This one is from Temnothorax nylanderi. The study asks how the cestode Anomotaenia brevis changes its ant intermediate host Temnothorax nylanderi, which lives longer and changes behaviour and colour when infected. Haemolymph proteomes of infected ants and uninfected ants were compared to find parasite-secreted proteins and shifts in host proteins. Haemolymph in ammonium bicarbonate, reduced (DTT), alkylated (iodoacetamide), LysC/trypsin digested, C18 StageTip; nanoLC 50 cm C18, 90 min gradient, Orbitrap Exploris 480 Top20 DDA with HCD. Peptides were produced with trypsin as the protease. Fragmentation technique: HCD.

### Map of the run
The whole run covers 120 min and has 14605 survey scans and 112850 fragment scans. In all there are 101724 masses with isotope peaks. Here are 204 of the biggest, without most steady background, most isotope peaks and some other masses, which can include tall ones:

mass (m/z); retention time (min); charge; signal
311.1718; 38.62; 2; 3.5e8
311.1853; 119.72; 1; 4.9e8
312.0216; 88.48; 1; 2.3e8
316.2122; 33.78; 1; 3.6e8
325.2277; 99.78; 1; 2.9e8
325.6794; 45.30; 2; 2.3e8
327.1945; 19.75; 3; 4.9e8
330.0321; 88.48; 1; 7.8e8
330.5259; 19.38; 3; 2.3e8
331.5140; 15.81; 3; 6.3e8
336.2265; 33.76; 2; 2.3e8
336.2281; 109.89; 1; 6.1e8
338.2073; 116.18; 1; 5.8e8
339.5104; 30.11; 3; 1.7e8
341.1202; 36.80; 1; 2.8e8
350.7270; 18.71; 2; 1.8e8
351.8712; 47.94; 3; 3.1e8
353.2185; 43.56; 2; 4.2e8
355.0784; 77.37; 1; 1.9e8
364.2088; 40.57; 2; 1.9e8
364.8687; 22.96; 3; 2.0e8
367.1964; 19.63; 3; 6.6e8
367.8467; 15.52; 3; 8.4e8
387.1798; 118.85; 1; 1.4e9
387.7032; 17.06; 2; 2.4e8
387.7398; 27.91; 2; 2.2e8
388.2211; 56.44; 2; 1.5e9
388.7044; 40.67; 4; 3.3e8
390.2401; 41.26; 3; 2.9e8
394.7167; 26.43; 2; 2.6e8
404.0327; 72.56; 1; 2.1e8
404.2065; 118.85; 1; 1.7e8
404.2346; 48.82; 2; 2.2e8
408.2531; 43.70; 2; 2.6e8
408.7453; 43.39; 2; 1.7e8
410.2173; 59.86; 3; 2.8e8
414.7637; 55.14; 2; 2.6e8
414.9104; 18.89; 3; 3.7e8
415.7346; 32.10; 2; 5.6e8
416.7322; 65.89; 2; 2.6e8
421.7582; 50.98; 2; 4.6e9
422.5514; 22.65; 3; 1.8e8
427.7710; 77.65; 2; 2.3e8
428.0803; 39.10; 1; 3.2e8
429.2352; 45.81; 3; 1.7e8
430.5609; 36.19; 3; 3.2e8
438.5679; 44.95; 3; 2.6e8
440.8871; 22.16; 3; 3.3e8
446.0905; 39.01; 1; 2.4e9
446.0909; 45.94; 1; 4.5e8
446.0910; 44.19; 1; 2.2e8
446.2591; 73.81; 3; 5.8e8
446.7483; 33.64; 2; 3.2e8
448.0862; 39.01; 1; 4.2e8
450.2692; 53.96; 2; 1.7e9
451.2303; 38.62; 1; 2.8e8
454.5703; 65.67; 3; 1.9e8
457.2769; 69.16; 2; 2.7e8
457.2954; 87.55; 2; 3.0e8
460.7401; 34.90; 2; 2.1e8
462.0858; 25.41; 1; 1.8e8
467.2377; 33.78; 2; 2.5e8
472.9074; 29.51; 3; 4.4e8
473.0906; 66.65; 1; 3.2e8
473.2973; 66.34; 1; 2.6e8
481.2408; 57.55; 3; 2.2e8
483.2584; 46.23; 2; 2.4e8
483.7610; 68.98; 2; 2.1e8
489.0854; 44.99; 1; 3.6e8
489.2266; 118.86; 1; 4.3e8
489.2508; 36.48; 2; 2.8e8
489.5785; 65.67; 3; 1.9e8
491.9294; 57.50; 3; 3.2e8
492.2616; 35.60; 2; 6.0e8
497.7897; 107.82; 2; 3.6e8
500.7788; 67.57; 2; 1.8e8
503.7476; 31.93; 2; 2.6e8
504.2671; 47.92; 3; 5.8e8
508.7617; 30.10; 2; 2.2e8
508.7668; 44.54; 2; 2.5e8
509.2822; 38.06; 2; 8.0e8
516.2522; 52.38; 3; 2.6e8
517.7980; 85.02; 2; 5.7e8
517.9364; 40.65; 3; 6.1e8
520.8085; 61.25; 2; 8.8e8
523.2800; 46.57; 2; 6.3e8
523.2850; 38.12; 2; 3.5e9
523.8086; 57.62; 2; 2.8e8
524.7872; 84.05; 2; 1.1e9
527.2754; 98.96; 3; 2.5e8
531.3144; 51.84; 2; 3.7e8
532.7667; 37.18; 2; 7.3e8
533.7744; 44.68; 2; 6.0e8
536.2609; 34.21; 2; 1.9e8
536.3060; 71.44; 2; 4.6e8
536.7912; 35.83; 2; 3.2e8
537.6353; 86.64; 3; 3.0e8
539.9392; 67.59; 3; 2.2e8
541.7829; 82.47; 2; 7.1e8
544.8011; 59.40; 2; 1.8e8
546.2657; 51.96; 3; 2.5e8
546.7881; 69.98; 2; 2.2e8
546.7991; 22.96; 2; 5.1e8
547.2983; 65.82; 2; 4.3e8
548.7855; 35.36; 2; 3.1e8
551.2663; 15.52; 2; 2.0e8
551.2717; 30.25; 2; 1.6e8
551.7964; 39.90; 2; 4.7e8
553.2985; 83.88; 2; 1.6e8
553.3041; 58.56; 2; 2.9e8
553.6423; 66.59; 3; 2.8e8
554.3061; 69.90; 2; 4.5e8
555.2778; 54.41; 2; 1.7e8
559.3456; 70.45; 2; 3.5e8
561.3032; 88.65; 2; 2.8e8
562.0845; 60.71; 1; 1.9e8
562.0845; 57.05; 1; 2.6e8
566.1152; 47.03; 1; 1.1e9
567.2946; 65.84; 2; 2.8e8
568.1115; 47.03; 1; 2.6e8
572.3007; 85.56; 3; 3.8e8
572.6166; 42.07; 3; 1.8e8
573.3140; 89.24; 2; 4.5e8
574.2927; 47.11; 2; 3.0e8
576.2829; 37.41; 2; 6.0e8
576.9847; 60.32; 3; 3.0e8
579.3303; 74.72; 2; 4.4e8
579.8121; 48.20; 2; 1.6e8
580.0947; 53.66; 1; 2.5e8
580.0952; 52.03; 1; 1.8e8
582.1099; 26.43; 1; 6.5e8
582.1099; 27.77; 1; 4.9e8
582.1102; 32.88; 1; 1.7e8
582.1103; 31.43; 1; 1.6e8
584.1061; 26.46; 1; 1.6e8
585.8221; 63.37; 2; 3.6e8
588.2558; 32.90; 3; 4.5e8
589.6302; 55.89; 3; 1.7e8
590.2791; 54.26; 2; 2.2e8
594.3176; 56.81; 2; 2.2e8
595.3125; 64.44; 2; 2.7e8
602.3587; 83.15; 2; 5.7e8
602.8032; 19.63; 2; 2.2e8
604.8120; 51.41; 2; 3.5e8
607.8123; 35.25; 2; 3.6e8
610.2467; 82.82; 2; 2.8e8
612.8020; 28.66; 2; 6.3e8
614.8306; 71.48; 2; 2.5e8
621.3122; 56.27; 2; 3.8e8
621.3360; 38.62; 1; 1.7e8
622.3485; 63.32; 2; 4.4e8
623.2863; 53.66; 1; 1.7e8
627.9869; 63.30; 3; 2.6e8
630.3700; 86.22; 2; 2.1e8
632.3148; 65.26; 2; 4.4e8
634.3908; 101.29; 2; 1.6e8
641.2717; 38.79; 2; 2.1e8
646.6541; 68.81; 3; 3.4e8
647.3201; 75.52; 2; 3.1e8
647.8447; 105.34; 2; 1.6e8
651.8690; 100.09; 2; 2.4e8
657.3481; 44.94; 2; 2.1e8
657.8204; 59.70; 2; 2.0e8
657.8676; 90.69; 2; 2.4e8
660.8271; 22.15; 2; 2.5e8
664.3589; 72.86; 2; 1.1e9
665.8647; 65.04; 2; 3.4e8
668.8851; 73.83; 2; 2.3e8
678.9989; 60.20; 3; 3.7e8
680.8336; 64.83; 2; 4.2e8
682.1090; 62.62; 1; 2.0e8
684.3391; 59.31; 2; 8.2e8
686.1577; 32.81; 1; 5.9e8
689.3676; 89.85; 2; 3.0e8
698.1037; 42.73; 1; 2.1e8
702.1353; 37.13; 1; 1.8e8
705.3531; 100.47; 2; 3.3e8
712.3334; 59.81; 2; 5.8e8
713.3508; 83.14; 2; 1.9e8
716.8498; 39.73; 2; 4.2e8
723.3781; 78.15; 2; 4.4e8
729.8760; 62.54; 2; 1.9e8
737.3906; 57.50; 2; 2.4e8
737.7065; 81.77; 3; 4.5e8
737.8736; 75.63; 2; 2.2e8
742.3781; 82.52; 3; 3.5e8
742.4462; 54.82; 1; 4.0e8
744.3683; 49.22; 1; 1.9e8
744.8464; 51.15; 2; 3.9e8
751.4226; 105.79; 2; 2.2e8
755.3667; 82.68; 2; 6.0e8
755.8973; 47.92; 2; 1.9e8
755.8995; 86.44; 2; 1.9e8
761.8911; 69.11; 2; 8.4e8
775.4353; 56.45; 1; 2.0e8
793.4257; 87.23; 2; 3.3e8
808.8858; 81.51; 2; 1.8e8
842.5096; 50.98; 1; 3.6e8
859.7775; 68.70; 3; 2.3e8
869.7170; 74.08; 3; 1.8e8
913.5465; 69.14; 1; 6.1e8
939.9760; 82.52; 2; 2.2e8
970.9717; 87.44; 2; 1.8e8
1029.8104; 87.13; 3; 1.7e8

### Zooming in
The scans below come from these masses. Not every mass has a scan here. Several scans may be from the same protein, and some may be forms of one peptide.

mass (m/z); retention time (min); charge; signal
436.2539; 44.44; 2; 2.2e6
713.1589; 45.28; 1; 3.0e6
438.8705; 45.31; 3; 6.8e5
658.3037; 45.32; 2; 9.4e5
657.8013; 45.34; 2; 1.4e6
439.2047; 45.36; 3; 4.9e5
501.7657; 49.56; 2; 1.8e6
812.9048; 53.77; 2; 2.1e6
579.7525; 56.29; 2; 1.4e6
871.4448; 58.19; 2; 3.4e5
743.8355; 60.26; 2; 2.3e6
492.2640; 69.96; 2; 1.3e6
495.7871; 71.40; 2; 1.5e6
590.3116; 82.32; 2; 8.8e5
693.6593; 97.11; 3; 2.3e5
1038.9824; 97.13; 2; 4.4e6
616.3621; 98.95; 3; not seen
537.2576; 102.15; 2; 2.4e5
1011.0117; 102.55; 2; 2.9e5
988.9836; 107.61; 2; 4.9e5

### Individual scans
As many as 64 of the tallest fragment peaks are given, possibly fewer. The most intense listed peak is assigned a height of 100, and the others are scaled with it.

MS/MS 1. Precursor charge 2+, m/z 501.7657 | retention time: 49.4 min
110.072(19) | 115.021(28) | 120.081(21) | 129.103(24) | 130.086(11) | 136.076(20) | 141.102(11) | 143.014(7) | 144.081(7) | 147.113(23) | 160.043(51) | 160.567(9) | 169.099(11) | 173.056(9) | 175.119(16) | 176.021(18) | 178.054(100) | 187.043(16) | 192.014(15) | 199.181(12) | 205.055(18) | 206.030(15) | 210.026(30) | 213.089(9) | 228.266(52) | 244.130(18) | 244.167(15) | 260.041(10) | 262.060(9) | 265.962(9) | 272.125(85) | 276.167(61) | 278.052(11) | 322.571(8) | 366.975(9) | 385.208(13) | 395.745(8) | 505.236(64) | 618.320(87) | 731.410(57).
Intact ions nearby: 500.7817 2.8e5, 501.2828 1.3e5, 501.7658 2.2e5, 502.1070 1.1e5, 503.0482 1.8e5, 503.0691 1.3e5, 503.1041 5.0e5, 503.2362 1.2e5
Candidate: DGVILGGDTR [0.99]
From: Proteasome subunit beta (LOC112461896, A0A6J1QKX0, Temnothorax curvispinosus)
Peak annotations: b2+ (173.06), y1+ (175.12), a3+ (244.13), b3+ (272.13), y2+ (276.17), b4+ (385.21), y5+ (505.24), y6+ (618.32), y7+ (731.41)

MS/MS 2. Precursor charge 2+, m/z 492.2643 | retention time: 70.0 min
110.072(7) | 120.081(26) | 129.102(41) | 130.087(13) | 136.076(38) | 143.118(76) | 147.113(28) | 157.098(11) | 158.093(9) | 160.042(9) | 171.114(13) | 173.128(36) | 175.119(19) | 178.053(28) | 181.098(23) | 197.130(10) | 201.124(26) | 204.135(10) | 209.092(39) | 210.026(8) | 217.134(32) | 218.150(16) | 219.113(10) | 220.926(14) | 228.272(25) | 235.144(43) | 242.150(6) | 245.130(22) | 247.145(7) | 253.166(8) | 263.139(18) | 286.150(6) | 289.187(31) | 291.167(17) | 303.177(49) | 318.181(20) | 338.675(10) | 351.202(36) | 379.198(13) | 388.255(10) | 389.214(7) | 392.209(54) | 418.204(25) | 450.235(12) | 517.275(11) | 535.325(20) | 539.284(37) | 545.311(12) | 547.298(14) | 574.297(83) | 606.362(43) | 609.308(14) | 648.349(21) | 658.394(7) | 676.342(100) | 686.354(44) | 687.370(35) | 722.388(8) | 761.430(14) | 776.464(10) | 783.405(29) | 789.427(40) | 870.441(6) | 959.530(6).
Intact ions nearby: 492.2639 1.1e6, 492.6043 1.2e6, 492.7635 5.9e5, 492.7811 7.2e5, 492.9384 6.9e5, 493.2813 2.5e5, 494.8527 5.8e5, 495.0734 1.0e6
Candidate: LSPFFTSGK [0.99]
From: Cytochrome P450 6k1 (DBV15_10357, A0A4S2KSU9, Temnothorax longispinosus)
Peak annotations: Imm-F (120.08), y1-H2O+ (129.10), y1-NH3+ (130.09), y1+ (147.11), a2+ (173.13), b2+ (201.12), y2+ (204.14), y3+ (291.17), y5+ (539.28), y6+ (686.35), y7+ (783.41), y8+ (870.44)

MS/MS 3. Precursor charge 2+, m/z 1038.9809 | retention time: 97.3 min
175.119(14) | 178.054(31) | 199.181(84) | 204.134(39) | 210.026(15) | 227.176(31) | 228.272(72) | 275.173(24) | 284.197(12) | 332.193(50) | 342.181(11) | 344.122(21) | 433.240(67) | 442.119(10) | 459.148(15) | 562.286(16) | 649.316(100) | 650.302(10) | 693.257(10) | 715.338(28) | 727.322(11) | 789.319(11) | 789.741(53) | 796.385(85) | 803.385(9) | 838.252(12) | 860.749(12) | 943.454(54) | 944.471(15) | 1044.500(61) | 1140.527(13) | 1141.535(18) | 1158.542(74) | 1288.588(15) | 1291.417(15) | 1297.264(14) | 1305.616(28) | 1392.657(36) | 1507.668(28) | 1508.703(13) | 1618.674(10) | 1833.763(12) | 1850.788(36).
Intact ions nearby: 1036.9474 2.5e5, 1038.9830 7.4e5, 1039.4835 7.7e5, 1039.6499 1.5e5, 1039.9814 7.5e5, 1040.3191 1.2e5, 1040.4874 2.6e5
Candidate: ILGGNDDSFNTFFSETGAGK [0.99]
From: Tubulin alpha chain (LOC112453273, A0A6J1PJA5, Temnothorax curvispinosus)
Peak annotations: a2+ (199.18), y2+ (204.13), b2+ (227.18), y3+ (275.17), b3+ (284.20), y4+ (332.19), int GGND (344.12), y5+ (433.24), y6+ (562.29), y7+ (649.32), y8+ (796.39), y9+ (943.45), y10+ (1044.50), y11-H2O+ (1140.53), y11-NH3+ (1141.54), y11+ (1158.54), y12-NH3+ (1288.59), y12+ (1305.62), y13+ (1392.66), y14+ (1507.67), y18-NH3+ (1833.76), y18+ (1850.79)

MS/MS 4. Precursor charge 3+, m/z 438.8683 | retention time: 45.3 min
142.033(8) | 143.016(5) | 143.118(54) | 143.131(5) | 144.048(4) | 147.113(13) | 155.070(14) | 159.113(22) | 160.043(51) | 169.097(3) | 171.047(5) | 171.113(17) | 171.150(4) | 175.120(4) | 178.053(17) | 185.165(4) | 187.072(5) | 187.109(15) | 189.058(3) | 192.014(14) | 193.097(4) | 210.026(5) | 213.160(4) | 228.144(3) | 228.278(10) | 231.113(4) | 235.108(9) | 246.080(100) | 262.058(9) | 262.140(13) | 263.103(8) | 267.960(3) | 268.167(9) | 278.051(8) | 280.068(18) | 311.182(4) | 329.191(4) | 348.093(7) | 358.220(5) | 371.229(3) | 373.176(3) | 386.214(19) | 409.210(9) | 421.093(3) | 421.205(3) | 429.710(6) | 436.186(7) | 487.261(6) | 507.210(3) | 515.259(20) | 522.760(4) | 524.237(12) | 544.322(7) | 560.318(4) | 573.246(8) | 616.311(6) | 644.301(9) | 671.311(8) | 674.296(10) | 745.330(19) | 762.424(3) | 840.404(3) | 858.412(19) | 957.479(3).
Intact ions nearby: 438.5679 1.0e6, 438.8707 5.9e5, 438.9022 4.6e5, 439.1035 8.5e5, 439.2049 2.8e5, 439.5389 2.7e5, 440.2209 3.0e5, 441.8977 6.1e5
Candidate: RATGEEFDFDK [0.90]
From: Rab GDP dissociation inhibitor (LOC112461481, A0A6J1QPP2, Temnothorax curvispinosus)
Peak annotations: y1+ (147.11), b2+ (228.14), y2+ (262.14), b3-H2O+ (311.18), b3+ (329.19), a4+ (358.22), b4+ (386.21), y3+ (409.21), a5+ (487.26), y4-NH3+ (507.21), b5+ (515.26), y4+ (524.24), b6+ (644.30), y5+ (671.31)

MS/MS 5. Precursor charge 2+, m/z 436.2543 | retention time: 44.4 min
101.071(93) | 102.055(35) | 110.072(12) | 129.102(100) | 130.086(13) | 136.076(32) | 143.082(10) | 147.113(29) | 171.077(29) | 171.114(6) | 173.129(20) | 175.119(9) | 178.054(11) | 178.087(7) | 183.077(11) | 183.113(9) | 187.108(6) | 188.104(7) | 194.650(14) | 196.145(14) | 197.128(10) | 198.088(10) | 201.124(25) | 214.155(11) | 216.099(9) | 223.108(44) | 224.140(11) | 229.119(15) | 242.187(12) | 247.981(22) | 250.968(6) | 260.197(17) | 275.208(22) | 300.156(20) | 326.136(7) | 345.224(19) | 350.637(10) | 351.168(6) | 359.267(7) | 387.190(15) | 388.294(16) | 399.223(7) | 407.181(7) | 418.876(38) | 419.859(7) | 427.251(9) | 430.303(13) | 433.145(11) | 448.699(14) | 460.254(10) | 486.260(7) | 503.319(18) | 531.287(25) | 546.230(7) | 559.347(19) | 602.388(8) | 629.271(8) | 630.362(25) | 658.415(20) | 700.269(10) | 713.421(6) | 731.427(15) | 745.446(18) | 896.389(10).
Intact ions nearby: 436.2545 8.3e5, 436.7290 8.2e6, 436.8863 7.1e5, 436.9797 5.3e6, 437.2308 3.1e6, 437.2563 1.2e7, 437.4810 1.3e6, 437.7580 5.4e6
Candidate: QLVADGIR [0.85]
From: Proteasome subunit beta (LOC112461896, A0A6J1QKX0, Temnothorax curvispinosus)
Peak annotations: a1+ (101.07), y1+ (175.12), a2+ (214.16), b2-H2O+ (224.14), y3+ (345.22), precursor-H2O++ (427.25), y4+ (460.25), y5+ (531.29), y6+ (630.36)

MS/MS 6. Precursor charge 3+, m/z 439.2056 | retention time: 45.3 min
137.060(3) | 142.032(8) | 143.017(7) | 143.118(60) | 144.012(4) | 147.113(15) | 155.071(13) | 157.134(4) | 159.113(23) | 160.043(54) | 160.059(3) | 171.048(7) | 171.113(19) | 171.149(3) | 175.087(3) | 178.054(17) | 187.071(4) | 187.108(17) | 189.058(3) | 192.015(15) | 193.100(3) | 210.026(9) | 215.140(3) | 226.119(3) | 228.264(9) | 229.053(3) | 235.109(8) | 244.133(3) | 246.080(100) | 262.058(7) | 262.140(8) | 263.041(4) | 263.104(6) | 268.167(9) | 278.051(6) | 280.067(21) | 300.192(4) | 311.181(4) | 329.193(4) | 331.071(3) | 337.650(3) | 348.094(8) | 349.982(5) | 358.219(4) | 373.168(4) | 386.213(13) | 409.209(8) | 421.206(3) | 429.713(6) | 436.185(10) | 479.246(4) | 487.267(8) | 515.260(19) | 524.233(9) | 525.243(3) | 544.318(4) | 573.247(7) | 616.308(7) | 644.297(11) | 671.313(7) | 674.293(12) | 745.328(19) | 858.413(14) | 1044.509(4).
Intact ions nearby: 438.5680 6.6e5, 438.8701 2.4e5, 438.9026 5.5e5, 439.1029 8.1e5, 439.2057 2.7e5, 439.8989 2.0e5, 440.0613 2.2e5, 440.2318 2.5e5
Candidate: RATGEEFDFDK isolated at M+1 [0.90]
From: Rab GDP dissociation inhibitor (LOC112461481, A0A6J1QPP2, Temnothorax curvispinosus)
Peak annotations: y1+ (147.11), y2-H2O+ (244.13), y2+ (262.14), b3-H2O+ (311.18), b3+ (329.19), a4+ (358.22), b4+ (386.21), y3+ (409.21), b5+ (515.26), y4+ (524.23), a6+ (616.31), b6+ (644.30), y5+ (671.31)

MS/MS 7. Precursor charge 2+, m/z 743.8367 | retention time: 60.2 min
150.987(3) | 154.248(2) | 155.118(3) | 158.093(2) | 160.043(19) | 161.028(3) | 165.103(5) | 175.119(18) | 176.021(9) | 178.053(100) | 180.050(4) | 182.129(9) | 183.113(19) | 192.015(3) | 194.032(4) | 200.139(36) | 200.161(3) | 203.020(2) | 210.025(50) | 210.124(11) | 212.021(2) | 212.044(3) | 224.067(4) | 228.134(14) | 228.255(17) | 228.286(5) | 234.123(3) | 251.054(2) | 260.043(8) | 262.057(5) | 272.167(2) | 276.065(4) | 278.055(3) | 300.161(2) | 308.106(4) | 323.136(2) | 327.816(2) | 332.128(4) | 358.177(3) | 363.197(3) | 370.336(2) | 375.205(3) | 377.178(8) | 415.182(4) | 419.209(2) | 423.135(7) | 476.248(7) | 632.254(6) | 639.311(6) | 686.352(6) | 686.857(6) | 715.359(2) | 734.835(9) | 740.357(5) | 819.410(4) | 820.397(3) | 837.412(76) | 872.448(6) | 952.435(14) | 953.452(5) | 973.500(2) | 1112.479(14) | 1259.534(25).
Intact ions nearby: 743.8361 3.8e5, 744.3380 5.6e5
Candidate: QVFC(cam)DPTYVSDR [0.99]
From: Rab GDP dissociation inhibitor (LOC112461481, A0A6J1QPP2, Temnothorax curvispinosus)
Peak annotations: y1-NH3+ (158.09), y1+ (175.12), a2+ (200.14), b2-H2O+ (210.12), b2+ (228.13), int C(cam)D (276.07), int FC(cam) (308.11), b3-NH3+ (358.18), b3+ (375.21), y3+ (377.18), y7++ (419.21), int FC(cam)D (423.14), y4+ (476.25), b5-H2O+ (632.25), y5+ (639.31), precursor-H2O++ (734.84), y6+ (740.36), y7-H2O+ (819.41), y7+ (837.41), y8+ (952.44), y9+ (1112.48), y10+ (1259.53)

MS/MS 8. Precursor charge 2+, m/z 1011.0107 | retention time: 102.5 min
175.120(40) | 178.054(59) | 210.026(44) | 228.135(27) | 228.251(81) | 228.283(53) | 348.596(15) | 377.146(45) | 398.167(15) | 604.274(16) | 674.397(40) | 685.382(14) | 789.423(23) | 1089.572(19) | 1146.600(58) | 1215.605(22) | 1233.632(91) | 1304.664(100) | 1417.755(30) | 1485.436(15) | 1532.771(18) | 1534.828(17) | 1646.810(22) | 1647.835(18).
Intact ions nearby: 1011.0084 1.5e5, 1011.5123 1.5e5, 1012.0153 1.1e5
Candidate: AGVFNDLASGSNVDLC(cam)IIR [0.99]
From: Proteasome subunit beta (LOC112461896, A0A6J1QKX0, Temnothorax curvispinosus)
Peak annotations: y1+ (175.12), b3+ (228.14), int FND (377.15), b6+ (604.27), y5+ (674.40), y6+ (789.42), y9+ (1089.57), y10+ (1146.60), y11-H2O+ (1215.61), y11+ (1233.63), y12+ (1304.66), y13+ (1417.76), y14+ (1532.77), y15+ (1646.81)

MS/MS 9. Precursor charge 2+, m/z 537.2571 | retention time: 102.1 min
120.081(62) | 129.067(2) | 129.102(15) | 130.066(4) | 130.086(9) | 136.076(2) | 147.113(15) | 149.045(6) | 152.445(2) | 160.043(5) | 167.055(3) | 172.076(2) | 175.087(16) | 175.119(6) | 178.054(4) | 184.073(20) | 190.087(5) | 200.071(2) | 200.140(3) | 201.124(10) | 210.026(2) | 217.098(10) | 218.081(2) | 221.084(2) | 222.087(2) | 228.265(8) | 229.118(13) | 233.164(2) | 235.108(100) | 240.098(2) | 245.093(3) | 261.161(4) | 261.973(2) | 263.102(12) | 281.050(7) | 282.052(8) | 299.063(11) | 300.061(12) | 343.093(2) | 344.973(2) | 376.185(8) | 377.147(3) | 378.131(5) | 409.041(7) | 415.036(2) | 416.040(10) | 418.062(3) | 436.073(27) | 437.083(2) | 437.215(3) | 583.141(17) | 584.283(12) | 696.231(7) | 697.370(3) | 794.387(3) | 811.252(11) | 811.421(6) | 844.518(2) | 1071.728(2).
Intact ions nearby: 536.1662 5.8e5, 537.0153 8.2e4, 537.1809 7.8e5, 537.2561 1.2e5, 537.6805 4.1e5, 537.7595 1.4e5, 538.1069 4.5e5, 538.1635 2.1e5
Candidate: DFNIFFDR [0.98]
From: Cytochrome P450 6k1 (DBV15_10357, A0A4S2KSU9, Temnothorax longispinosus)
Peak annotations: Imm-F (120.08), y1+ (175.12), int IF-CO (233.16), a2+ (235.11), b2-H2O+ (245.09), int IF (261.16), b2+ (263.10), b3+ (377.15), y3+ (437.22), y4+ (584.28), y5+ (697.37), y6-NH3+ (794.39)

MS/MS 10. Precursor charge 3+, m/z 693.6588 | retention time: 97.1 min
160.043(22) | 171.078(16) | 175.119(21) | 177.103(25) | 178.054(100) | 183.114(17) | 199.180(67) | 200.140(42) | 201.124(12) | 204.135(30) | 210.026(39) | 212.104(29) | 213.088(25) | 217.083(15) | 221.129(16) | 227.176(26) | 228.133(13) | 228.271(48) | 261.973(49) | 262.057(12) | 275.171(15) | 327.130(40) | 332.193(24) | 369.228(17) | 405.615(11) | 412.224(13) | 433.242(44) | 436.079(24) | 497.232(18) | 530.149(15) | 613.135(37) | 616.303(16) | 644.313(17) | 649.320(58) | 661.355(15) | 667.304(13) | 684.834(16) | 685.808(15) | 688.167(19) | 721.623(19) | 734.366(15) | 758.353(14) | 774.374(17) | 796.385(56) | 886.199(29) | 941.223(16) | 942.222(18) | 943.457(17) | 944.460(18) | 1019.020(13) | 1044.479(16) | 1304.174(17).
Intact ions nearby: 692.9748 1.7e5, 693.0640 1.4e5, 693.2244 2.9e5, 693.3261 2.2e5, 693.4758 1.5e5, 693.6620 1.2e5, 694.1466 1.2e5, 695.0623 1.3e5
Candidate: ILGGNDDSFNTFFSETGAGK isolated at M+2 [0.90]
From: Tubulin alpha chain (LOC112453273, A0A6J1PJA5, Temnothorax curvispinosus)
Peak annotations: a2+ (199.18), y2+ (204.14), b2+ (227.18), int LGG (228.13), y3+ (275.17), y4+ (332.19), y5+ (433.24), y7+ (649.32), b7-H2O+ (667.30), y8+ (796.39), y9+ (943.46), y9+ isotope (944.46)

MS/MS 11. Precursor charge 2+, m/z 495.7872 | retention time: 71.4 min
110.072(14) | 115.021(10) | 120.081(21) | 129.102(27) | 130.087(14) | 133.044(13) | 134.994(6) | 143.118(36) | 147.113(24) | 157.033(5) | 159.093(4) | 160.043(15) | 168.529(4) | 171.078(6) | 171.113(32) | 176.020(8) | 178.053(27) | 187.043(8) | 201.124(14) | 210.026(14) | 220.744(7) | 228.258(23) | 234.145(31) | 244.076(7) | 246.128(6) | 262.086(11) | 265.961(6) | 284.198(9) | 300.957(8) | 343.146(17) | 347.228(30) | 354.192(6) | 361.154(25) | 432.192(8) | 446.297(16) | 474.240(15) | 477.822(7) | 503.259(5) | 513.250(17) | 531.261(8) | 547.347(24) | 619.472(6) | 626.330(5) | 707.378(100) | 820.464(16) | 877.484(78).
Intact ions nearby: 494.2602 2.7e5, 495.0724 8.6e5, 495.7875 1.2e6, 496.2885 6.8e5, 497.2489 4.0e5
Candidate: LGIC(cam)TVLSK [0.99]
From: Cytochrome P450 6k1 (DBV15_10357, A0A4S2KSU9, Temnothorax longispinosus)
Peak annotations: y1-H2O+ (129.10), y1-NH3+ (130.09), Imm-C(cam) (133.04), a2+ (143.12), y1+ (147.11), b2+ (171.11), int TV (201.12), y2+ (234.15), int C(cam)T-H2O (244.08), int C(cam)T (262.09), b3+ (284.20), int C(cam)TV-H2O (343.15), y3+ (347.23), y6++ (354.19), int C(cam)TV (361.15), int GIC(cam)T (432.19), y4+ (446.30), int IC(cam)TV (474.24), y5+ (547.35), b6-H2O+ (626.33), y6+ (707.38), y7+ (820.46), y8+ (877.48)

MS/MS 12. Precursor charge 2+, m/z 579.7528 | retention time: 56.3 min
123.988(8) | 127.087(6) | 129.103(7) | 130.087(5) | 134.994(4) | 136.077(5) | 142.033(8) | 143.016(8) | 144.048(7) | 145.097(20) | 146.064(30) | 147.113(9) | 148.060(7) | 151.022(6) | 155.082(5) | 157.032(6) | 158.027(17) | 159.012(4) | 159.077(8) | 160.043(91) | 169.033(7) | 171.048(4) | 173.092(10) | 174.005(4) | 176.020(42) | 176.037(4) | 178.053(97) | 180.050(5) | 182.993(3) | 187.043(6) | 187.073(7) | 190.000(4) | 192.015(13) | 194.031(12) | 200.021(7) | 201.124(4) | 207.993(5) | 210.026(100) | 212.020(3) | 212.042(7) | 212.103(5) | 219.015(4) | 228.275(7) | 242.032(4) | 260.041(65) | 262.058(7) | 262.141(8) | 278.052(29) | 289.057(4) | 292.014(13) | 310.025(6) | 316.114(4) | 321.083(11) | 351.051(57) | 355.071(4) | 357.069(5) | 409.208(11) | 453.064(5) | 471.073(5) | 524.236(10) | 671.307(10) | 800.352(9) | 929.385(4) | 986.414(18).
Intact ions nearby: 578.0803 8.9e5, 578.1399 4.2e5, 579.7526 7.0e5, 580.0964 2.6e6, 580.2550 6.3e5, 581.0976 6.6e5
Relative to scan 4, the neutral mass is about 156.09 Da lighter. Recurring here: scan 4's y1+, y2+, y3+, y4+ and y5+.
Candidate: ATGEEFDFDK [0.90]
From: Rab GDP dissociation inhibitor (LOC112461481, A0A6J1QPP2, Temnothorax curvispinosus)
Peak annotations: y1-H2O+ (129.10), y1-NH3+ (130.09), a2+ (145.10), y1+ (147.11), b2-H2O+ (155.08), b2+ (173.09), b3-H2O+ (212.10), y2+ (262.14), y3+ (409.21), y4+ (524.24), y5+ (671.31), y6+ (800.35), y7+ (929.39), y8+ (986.41)

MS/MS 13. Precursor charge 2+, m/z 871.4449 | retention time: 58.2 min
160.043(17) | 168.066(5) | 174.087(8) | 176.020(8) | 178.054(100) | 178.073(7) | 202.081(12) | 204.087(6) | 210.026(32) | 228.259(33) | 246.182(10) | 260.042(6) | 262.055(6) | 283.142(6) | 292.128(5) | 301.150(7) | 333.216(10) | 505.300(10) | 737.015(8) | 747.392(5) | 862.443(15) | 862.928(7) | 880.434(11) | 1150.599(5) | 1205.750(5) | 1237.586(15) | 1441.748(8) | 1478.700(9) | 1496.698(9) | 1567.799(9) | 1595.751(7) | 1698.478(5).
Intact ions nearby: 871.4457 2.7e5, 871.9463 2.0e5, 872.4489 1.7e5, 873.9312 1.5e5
Candidate: NSVEYLRPYDTASVK [0.99]
From: Proteasome subunit beta (LOC112461896, A0A6J1QKX0, Temnothorax curvispinosus)
Peak annotations: a2+ (174.09), b2+ (202.08), y2+ (246.18), b3-H2O+ (283.14), b3+ (301.15), y3+ (333.22), y5+ (505.30), b7+ (862.44), precursor-NH3++ (862.93), y8+ (880.43), b10+ (1237.59), y12+ (1441.75), b13-H2O+ (1478.70), b13+ (1496.70), b14+ (1595.75)

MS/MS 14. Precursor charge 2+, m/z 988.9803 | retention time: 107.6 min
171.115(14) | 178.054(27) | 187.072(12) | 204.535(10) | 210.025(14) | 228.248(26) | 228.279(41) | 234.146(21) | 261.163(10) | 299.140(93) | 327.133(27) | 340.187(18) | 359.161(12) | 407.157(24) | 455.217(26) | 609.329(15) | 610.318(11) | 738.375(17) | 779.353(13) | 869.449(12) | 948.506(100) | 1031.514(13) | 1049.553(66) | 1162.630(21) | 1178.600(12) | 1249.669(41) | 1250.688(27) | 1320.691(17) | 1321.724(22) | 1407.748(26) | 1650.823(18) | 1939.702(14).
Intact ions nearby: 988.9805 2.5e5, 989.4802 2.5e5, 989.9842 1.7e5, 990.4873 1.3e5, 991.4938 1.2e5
Candidate: YYGGESASITPLEDLFSK [0.99]
From: Rab GDP dissociation inhibitor (LOC112461481, A0A6J1QPP2, Temnothorax curvispinosus)
Peak annotations: int GE (187.07), y2+ (234.15), a2+ (299.14), b2+ (327.13), int PLE (340.19), int YGGE (407.16), int PLED (455.22), y5+ (609.33), y6+ (738.38), y8+ (948.51), y9+ (1049.55), y10+ (1162.63), y11+ (1249.67), y12+ (1320.69), y13+ (1407.75), y16+ (1650.82)

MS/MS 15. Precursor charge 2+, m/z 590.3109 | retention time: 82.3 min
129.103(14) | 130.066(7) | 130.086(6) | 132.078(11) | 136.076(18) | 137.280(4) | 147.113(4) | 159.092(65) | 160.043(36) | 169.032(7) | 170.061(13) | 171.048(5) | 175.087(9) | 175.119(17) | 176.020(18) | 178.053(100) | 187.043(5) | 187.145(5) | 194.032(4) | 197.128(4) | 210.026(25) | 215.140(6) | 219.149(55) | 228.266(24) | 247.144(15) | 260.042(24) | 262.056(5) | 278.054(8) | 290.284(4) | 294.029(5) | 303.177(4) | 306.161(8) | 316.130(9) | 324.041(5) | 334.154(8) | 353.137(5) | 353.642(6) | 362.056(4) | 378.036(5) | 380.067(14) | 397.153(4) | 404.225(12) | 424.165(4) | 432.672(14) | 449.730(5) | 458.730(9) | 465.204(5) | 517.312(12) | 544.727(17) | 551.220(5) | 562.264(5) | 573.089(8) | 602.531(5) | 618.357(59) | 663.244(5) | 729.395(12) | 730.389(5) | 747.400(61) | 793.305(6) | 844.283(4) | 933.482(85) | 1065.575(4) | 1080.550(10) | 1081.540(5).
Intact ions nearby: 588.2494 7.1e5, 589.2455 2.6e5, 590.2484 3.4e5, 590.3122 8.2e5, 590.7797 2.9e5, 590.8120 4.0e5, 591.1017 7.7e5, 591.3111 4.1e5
Candidate: VFWETLTQR [0.50]; else VFWETITQR [0.50]
Mass alone cannot separate the I and L versions.
From: Cytochrome P450 6k1 (DBV15_10357, A0A4S2KSU9, Temnothorax longispinosus)
Peak annotations for the leading candidate: Imm-W (159.09), y1+ (175.12), int TL-CO (187.15), int TL-H2O (197.13), int TL (215.14), a2+ (219.15), b2+ (247.14), y2+ (303.18), int FW-CO (306.16), int WE (316.13), int FW (334.15), y3+ (404.23), y7-NH3++ (458.73), y4+ (517.31), b4+ (562.26), y5+ (618.36), y6-H2O+ (729.40), y6+ (747.40), y7+ (933.48), y8+ (1080.55)

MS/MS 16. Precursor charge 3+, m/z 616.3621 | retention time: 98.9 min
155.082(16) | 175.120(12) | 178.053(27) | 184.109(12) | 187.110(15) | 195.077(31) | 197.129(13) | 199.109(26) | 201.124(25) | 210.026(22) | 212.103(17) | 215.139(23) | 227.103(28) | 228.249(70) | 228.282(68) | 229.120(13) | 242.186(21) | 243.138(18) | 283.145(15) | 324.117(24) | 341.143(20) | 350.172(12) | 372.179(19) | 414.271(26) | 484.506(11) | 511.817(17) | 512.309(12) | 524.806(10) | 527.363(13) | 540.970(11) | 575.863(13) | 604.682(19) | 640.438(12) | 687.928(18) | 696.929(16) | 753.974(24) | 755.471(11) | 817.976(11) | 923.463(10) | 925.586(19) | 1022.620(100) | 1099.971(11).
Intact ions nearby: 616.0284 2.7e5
Candidate: NPEIEIKPGLDLLGPIK isolated at M+1 [0.99]
From: Rab GDP dissociation inhibitor (LOC112461481, A0A6J1QPP2, Temnothorax curvispinosus)
Peak annotations: a2+ (184.11), b2-NH3+ (195.08), b2+ (212.10), y2-H2O+ (242.19), b3-NH3+ (324.12), b3+ (341.14), int EIE (372.18), y4+ (414.27), y10++ (511.82), y5+ (527.36), y11++ (575.86), y6+ (640.44), y13-H2O++ (687.93), y13++ (696.93), y7+ (755.47), y15++ (817.98), y9+ (925.59), y10+ (1022.62)

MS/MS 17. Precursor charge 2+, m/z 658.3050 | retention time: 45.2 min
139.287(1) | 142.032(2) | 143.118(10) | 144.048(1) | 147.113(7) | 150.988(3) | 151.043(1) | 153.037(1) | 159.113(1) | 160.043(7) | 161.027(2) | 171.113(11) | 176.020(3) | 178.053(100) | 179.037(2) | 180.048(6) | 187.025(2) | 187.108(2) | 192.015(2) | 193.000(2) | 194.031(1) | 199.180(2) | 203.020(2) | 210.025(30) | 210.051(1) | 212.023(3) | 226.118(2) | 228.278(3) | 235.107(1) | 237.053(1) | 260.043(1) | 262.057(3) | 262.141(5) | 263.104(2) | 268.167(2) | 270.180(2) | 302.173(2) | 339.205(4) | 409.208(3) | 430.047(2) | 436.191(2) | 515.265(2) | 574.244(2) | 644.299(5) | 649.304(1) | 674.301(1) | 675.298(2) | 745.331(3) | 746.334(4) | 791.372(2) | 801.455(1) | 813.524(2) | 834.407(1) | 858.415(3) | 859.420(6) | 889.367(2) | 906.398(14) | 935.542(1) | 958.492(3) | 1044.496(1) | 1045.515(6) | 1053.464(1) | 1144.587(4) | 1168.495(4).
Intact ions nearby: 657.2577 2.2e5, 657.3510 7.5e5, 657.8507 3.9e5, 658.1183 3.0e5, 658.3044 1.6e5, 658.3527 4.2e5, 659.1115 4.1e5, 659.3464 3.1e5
Candidate: RATGEEFDFDK isolated at M+1 [0.90]
From: Rab GDP dissociation inhibitor (LOC112461481, A0A6J1QPP2, Temnothorax curvispinosus)
Peak annotations: y1+ (147.11), y2+ (262.14), y3+ (409.21), b5+ (515.27), b6+ (644.30), b7+ (791.37), b8-NH3+ (889.37), b8+ (906.40), b9+ (1053.46), b10+ (1168.50)

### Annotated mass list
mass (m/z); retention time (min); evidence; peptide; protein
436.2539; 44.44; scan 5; QLVADGIR; Proteasome subunit beta (A0A6J1QKX0)
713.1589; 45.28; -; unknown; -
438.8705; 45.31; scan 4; RATGEEFDFDK; Rab GDP dissociation inhibitor (A0A6J1QPP2)
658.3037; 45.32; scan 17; RATGEEFDFDK isolated at M+1; Rab GDP dissociation inhibitor (A0A6J1QPP2)
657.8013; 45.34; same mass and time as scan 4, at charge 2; RATGEEFDFDK; Rab GDP dissociation inhibitor (A0A6J1QPP2)
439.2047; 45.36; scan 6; RATGEEFDFDK isolated at M+1; Rab GDP dissociation inhibitor (A0A6J1QPP2)
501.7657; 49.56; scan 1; DGVILGGDTR; Proteasome subunit beta (A0A6J1QKX0)
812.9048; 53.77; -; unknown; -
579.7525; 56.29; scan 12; ATGEEFDFDK; Rab GDP dissociation inhibitor (A0A6J1QPP2)
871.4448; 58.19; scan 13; NSVEYLRPYDTASVK; Proteasome subunit beta (A0A6J1QKX0)
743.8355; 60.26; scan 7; QVFC(cam)DPTYVSDR; Rab GDP dissociation inhibitor (A0A6J1QPP2)
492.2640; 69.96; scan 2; LSPFFTSGK; Cytochrome P450 6k1 (A0A4S2KSU9)
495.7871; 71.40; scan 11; LGIC(cam)TVLSK; Cytochrome P450 6k1 (A0A4S2KSU9)
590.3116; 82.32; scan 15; VFWETLTQR (I or L uncertain); Cytochrome P450 6k1 (A0A4S2KSU9)
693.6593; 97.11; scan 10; ILGGNDDSFNTFFSETGAGK isolated at M+2; Tubulin alpha chain (A0A6J1PJA5)
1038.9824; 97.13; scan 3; ILGGNDDSFNTFFSETGAGK; Tubulin alpha chain (A0A6J1PJA5)
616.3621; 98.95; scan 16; NPEIEIKPGLDLLGPIK isolated at M+1; Rab GDP dissociation inhibitor (A0A6J1QPP2)
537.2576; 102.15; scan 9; DFNIFFDR; Cytochrome P450 6k1 (A0A4S2KSU9)
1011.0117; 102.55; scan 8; AGVFNDLASGSNVDLC(cam)IIR; Proteasome subunit beta (A0A6J1QKX0)
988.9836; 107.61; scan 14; YYGGESASITPLEDLFSK; Rab GDP dissociation inhibitor (A0A6J1QPP2)

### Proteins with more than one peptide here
- Scans 1, 5, 8 and 13: 4 peptides of Proteasome subunit beta (LOC112461896, A0A6J1QKX0, Temnothorax curvispinosus). These scans cover residues 49-58, 192-218 and 220-234 of its 275 residues.
- Scans 2, 9, 11 and 15: 4 peptides of Cytochrome P450 6k1 (DBV15_10357, A0A4S2KSU9, Temnothorax longispinosus). These scans cover residues 314-322, 476-484, 1097-1105 and 2399-2406 of its 2752 residues.
- Scans 4, 6, 7, 12, 14, 16 and 17: 5 peptides of Rab GDP dissociation inhibitor (LOC112461481, A0A6J1QPP2, Temnothorax curvispinosus). These scans cover residues 38-55, 278-289, 360-376 and 422-432 of its 442 residues.